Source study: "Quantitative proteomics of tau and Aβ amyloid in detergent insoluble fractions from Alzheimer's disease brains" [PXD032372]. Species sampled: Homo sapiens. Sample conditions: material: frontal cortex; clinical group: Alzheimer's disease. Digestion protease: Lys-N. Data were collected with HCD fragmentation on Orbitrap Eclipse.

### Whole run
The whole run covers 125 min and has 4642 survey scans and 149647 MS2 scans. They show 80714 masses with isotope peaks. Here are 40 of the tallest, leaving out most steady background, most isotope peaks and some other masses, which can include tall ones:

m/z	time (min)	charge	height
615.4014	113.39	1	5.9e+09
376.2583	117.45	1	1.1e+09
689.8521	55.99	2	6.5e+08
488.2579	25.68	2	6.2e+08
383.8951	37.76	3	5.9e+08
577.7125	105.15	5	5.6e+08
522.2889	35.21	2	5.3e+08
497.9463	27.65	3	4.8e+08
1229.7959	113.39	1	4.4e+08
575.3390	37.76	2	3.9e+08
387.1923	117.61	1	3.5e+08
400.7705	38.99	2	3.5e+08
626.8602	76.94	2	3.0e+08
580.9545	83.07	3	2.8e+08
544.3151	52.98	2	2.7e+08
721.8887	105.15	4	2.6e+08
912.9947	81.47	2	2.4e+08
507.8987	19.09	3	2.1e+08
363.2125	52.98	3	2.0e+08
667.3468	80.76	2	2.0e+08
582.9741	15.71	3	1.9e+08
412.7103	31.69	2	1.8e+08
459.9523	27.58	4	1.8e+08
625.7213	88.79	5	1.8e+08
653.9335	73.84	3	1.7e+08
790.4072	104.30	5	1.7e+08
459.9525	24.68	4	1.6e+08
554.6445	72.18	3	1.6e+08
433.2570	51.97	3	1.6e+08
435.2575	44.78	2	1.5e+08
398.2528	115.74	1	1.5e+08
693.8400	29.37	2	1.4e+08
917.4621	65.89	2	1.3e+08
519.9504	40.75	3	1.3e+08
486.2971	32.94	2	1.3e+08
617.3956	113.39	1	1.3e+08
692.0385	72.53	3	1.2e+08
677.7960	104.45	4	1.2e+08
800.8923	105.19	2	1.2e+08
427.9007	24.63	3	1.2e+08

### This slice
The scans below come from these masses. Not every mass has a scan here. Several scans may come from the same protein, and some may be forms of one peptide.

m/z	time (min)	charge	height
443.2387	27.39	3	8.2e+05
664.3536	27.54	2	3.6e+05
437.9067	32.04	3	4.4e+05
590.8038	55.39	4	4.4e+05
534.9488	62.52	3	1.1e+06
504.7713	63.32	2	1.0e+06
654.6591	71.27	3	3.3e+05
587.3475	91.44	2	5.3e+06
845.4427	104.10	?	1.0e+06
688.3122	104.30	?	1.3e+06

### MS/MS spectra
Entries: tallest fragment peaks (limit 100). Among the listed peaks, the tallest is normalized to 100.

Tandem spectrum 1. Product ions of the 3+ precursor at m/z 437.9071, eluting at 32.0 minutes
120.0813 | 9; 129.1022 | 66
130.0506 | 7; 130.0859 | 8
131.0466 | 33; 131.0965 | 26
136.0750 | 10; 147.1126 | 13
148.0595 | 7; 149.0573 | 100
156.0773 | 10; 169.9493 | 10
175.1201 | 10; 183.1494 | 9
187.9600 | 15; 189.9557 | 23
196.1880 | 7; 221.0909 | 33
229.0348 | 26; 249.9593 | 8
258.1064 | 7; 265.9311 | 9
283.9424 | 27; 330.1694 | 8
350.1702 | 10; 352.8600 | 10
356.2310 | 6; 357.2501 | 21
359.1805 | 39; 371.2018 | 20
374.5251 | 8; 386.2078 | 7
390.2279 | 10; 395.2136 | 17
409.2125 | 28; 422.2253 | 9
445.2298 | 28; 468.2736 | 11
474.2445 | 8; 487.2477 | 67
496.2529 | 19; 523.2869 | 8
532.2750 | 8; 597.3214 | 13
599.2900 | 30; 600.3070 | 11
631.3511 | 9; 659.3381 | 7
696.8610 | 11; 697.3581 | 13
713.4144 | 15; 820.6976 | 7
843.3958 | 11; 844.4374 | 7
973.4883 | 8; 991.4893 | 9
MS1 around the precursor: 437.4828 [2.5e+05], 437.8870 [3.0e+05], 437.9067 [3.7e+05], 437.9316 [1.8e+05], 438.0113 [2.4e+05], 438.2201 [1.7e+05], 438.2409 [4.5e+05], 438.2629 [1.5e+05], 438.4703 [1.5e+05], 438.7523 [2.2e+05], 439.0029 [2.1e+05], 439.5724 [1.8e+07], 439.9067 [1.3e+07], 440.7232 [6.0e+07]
Suggested sequence: KGQGPMVQEPLK (confidence 0.90)
From: Microtubule-associated protein 6 (MAP6, Q96JE9)
Marked peaks: 147.1126 [y1] | 357.2501 [y3] | 713.4144 [y6] | 371.2018 [b4] | 599.2900 [b6] | 129.1022 [y1-H2O] | 130.0859 [y1-NH3] | 468.2736 [y4-H2O] | 597.3214 [y5-NH3]

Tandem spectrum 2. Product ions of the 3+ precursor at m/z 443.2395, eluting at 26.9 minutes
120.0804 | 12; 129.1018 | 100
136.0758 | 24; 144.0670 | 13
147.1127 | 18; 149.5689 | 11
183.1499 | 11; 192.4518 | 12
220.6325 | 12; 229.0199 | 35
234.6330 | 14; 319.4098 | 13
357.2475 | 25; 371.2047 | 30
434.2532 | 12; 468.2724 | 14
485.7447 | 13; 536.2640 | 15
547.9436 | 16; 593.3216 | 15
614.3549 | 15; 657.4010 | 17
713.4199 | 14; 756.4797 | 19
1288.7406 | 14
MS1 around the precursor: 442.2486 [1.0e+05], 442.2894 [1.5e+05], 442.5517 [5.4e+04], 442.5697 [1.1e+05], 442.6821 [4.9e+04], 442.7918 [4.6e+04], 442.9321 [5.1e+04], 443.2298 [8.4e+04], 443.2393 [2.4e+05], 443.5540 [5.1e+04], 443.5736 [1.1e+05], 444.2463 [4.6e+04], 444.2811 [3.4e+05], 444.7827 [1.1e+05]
Against scan 1, the neutral mass is about 16.00 Da heavier. The peaks in common include scan 1's b4, y1, y3 and y6.
Suggested sequence: KGQGPM[Oxidation]VQEPLK (confidence 0.99)
From: Microtubule-associated protein 6 (MAP6, Q96JE9)
Marked peaks: 147.1127 [y1] | 357.2475 [y3] | 614.3549 [y5] | 713.4199 [y6] | 371.2047 [b4] | 234.6330 [b5²⁺] | 129.1018 [y1-H2O]

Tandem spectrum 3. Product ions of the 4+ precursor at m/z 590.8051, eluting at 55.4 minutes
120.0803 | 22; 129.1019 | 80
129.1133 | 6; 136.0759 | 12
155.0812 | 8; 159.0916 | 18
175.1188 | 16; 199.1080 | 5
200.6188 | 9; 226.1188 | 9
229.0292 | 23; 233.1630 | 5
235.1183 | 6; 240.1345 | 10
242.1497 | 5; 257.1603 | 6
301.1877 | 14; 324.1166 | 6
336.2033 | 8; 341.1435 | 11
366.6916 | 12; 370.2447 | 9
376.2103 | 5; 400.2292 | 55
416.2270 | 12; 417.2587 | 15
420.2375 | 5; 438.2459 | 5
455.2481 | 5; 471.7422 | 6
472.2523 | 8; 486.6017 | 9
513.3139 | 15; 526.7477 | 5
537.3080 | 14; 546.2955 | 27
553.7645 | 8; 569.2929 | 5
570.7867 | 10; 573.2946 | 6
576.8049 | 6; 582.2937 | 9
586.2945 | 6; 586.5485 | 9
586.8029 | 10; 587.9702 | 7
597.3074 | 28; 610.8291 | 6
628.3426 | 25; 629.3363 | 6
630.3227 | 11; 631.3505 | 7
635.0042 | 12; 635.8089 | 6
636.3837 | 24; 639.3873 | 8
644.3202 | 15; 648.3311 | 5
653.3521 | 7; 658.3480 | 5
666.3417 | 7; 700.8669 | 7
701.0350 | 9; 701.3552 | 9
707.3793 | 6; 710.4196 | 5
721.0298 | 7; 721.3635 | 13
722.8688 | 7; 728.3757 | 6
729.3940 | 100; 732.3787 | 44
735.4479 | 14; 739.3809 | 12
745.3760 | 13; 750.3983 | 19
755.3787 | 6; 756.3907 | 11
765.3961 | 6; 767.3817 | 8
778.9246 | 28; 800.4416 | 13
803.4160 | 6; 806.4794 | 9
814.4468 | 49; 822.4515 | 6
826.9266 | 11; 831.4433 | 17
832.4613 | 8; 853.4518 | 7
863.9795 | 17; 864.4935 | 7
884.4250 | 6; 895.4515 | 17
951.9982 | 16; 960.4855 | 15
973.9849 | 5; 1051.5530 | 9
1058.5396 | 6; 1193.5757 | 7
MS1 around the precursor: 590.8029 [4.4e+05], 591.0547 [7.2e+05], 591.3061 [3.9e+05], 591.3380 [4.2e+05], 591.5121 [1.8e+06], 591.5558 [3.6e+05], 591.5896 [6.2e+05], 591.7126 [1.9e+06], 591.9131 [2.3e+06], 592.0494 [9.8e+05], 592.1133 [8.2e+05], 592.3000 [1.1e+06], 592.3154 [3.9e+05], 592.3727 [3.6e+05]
Suggested sequence: KAGGTGPGEEKQFLEVWEKNR (confidence 0.99)
From: Acylamino-acid-releasing enzyme (APEH, P13798)
Marked peaks: 175.1188 [y1] | 417.2587 [y3] | 546.2955 [y4] | 732.3787 [y5] | 366.6916 [y5²⁺] | 831.4433 [y6] | 416.2270 [y6²⁺] | 960.4855 [y7] | 610.8291 [y9²⁺] | 803.4160 [y12²⁺] | 630.3227 [y15³⁺] | 721.0298 [y19³⁺] | 257.1603 [b3] | 472.2523 [b6] | 569.2929 [b7] | 755.3787 [b9] | 884.4250 [b10] | 570.7867 [b12²⁺] | 644.3202 [b13²⁺] | 700.8669 [b14²⁺] | 765.3961 [b15²⁺] | 400.2292 [y3-NH3] | 200.6188 [y3-NH3²⁺] | 471.7422 [y7-H2O²⁺] | 666.3417 [y10-NH3²⁺] | 240.1345 [b3-NH3] | 120.0803 [b3-H2O²⁺] | 635.8089 [b13-NH3²⁺] | 756.3907 [b15-H2O²⁺] | 586.2945 [p-H2O⁴⁺] | 586.5485 [p-NH3⁴⁺] | 341.1435 [int GPGE] | 129.1133 [imm(R)] | 159.0916 [imm(W)] | 586.8029 [p-NH3⁴⁺ iso1] | 721.3635 [y19³⁺ iso1]
Likely co-fragmented peptide: KQLPTAAPDKTEVTGDHIPTPQDLPQR, 5+, precursor 591.51. Ions: 370.2447 [b3] | 513.3139 [y4] | 628.3426 [y5] | 710.4196 [b7] | 853.4518 [y7] | 1051.5530 [y9]

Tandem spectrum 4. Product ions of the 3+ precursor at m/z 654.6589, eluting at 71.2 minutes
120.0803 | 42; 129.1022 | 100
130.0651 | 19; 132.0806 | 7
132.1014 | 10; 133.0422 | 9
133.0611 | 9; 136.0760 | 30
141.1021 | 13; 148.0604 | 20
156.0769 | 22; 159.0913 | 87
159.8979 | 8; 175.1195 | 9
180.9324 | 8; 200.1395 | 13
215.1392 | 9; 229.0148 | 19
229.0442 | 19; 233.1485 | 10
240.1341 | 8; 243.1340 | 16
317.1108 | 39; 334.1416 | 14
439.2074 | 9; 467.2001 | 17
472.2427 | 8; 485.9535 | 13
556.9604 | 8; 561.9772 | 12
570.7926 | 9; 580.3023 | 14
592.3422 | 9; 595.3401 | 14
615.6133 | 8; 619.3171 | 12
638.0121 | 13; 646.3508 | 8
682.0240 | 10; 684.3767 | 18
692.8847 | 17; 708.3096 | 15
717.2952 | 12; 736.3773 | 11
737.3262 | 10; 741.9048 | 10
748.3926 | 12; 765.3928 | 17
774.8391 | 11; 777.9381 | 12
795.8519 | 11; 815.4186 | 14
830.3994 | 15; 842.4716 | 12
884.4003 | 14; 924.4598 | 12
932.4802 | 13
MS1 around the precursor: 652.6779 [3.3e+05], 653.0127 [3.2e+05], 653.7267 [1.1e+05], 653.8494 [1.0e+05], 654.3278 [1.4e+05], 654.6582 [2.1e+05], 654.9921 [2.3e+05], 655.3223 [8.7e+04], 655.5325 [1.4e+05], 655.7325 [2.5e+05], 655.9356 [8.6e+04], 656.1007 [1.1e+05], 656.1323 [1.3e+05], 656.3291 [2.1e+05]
Compared with scan 3, this peptide measures about 398.24 Da lighter. Recurring here: that scan's b6, b12²⁺ and b15²⁺. Shifted by that mass: that scan's y4 to 148.0604 (y1 here), y5 to 334.1416 (y2 here).
Suggested sequence: KAGGTGPGEEKQFLEVWE (confidence 0.90)
From: Acylamino-acid-releasing enzyme (APEH, P13798)
Marked peaks: 148.0604 [y1] | 334.1416 [y2] | 200.1395 [b2] | 472.2427 [b6] | 884.4003 [b10] | 570.7926 [b12²⁺] | 765.3928 [b15²⁺] | 240.1341 [b3-NH3] | 120.0803 [b3-H2O²⁺] | 159.0913 [imm(W)]

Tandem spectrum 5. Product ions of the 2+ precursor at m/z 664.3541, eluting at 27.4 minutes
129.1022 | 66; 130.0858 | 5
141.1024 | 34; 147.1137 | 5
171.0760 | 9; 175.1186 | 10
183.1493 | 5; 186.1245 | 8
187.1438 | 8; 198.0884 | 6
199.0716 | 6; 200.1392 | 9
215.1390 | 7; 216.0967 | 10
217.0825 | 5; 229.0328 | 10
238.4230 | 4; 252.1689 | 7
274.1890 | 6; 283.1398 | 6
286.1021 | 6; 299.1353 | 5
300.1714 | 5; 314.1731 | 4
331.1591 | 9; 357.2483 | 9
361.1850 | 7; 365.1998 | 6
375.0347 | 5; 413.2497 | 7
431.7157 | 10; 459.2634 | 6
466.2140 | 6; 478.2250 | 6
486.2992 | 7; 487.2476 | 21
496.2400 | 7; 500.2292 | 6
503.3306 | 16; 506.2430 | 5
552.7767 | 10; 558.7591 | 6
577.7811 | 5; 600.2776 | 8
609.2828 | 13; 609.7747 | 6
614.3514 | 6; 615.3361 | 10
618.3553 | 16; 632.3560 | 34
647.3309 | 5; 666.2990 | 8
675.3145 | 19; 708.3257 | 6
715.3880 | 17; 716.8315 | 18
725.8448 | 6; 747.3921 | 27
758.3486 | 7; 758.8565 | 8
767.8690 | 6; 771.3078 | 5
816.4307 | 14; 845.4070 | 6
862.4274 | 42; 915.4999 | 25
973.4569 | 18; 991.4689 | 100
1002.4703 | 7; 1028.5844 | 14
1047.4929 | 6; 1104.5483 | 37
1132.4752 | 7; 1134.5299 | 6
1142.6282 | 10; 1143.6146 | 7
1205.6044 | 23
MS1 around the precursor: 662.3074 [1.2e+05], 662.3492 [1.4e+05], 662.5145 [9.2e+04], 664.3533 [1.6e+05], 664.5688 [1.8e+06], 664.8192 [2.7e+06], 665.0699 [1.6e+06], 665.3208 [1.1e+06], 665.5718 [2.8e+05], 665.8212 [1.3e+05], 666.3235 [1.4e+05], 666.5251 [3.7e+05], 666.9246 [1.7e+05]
Same neutral mass as scan 2, in a different charge state and at about the same time. The peaks in common include scan 2's y1, y3 and y5.
Suggested sequence: KGQGPM[Oxidation]VQEPLK (confidence 0.90)
From: Microtubule-associated protein 6 (MAP6, Q96JE9)
Marked peaks: 147.1137 [y1] | 357.2483 [y3] | 486.2992 [y4] | 614.3514 [y5] | 186.1245 [b2] | 129.1022 [y1-H2O] | 130.0858 [y1-NH3] | 632.3560 [p-CH4SO²⁺]
Likely co-fragmented peptide: KSDGVKESSESTNTTIEDEDTKVR, 4+, precursor 664.57. Ions: 175.1186 [y1] | 274.1890 [y2] | 503.3306 [y4] | 618.3553 [y5] | 862.4274 [y7] | 991.4689 [y8] | 1047.4929 [b10] | 1134.5299 [b11] | 1205.6044 [y10]

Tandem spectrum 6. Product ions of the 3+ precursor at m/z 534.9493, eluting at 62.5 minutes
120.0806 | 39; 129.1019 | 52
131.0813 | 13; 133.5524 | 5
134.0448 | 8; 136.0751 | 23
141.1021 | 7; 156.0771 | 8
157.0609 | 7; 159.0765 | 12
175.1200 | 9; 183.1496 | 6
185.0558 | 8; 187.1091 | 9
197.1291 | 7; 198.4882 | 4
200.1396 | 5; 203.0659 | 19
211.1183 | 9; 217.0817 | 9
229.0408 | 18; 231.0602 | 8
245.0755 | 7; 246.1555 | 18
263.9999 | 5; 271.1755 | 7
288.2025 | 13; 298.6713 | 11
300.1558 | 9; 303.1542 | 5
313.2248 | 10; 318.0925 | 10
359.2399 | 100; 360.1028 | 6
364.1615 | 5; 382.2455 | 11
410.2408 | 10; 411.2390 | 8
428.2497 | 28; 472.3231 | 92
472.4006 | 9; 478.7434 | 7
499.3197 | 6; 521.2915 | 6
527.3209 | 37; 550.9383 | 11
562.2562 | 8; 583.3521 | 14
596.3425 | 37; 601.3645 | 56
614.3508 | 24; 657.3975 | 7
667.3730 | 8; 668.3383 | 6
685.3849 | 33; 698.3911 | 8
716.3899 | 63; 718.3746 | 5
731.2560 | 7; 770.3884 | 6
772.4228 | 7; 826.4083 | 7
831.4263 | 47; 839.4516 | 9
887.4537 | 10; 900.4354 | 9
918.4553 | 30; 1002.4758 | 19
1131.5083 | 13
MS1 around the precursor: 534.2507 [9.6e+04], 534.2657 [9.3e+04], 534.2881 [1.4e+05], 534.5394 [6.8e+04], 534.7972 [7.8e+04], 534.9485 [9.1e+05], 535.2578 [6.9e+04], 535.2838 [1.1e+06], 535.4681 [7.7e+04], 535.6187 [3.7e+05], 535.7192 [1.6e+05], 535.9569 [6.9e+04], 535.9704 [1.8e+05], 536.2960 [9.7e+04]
Suggested sequence: KALDVSASDDEIARL (confidence 0.99)
From: Acylamino-acid-releasing enzyme (APEH, P13798)
Marked peaks: 288.2025 [y2] | 359.2399 [y3] | 472.3231 [y4] | 601.3645 [y5] | 716.3899 [y6] | 831.4263 [y7] | 918.4553 [y8] | 200.1396 [b2] | 313.2248 [b3] | 428.2497 [b4] | 527.3209 [b5] | 614.3508 [b6] | 685.3849 [b7] | 772.4228 [b8] | 887.4537 [b9] | 1002.4758 [b10] | 1131.5083 [b11] | 271.1755 [y2-NH3] | 583.3521 [y5-H2O] | 698.3911 [y6-H2O] | 900.4354 [y8-H2O] | 410.2408 [b4-H2O] | 596.3425 [b6-H2O] | 298.6713 [b6-H2O²⁺] | 667.3730 [b7-H2O] | 657.3975 [a7] | 131.0813 [int SA-CO] | 159.0765 [int SA] | 185.0558 [int SD-H2O] | 187.1091 [int VS] | 203.0659 [int SD] | 217.0817 [int DE-CO] | 231.0602 [int DD] | 245.0755 [int DE] | 300.1558 [int ALD] | 318.0925 [int SDD] | 360.1028 [int DDE]

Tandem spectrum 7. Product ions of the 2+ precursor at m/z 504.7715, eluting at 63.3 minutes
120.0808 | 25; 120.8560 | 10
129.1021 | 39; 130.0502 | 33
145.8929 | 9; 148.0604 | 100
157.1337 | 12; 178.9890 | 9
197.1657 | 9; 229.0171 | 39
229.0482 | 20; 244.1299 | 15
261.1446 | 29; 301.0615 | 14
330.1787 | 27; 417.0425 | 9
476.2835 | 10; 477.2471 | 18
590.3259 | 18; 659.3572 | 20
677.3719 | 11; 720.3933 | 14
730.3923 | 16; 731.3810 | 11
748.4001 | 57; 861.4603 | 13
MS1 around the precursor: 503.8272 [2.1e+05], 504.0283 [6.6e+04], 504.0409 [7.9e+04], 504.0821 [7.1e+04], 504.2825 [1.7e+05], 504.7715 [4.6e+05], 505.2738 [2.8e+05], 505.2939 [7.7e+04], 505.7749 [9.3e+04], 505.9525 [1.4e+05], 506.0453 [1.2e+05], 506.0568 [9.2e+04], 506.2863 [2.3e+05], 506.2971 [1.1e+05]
Suggested sequence: KSFNLSALE (confidence 0.99)
From: Acylamino-acid-releasing enzyme (APEH, P13798)
Marked peaks: 148.0604 [y1] | 261.1446 [y2] | 477.2471 [b4] | 590.3259 [b5] | 748.4001 [b7] | 130.0502 [y1-H2O] | 659.3572 [b6-H2O] | 330.1787 [b6-H2O²⁺] | 730.3923 [b7-H2O] | 731.3810 [b7-NH3] | 120.0808 [imm(F)]

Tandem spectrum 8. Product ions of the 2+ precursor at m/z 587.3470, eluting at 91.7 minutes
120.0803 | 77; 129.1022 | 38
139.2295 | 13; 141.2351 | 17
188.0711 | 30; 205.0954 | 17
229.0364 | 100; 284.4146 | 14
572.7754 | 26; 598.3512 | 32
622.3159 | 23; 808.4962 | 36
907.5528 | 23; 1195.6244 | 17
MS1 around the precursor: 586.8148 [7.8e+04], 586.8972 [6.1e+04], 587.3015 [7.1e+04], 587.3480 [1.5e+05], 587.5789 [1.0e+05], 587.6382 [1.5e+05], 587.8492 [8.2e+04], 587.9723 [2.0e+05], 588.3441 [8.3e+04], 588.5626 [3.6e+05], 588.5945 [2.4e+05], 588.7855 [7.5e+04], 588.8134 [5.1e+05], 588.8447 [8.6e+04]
Suggested sequence: KADIAVPLVFT (confidence 0.90)
From: Microtubule-associated protein 6 (MAP6, Q96JE9)
Marked peaks: 598.3512 [b6] | 808.4962 [b8] | 907.5528 [b9] | 120.0803 [imm(F)]

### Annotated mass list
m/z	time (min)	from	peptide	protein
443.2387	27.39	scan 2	KGQGPM[Oxidation]VQEPLK	MAP6
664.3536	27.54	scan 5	KGQGPM[Oxidation]VQEPLK	MAP6
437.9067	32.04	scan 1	KGQGPMVQEPLK	MAP6
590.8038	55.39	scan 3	KAGGTGPGEEKQFLEVWEKNR	APEH
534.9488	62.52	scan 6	KALDVSASDDEIARL	APEH
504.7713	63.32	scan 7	KSFNLSALE	APEH
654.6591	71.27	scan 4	KAGGTGPGEEKQFLEVWE	APEH
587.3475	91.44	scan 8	KADIAVPLVFT	MAP6
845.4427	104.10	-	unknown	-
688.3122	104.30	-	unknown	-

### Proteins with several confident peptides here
- Scans 1, 2, 5 and 8: 2 peptides of Microtubule-associated protein 6 (MAP6, Q96JE9). These scans cover residues 21-31 and 472-483 of its 813 residues.
- Scans 3, 4, 6 and 7: 4 peptides of Acylamino-acid-releasing enzyme (APEH, P13798). These scans cover residues 108-128, 131-139 and 180-194 of its 732 residues.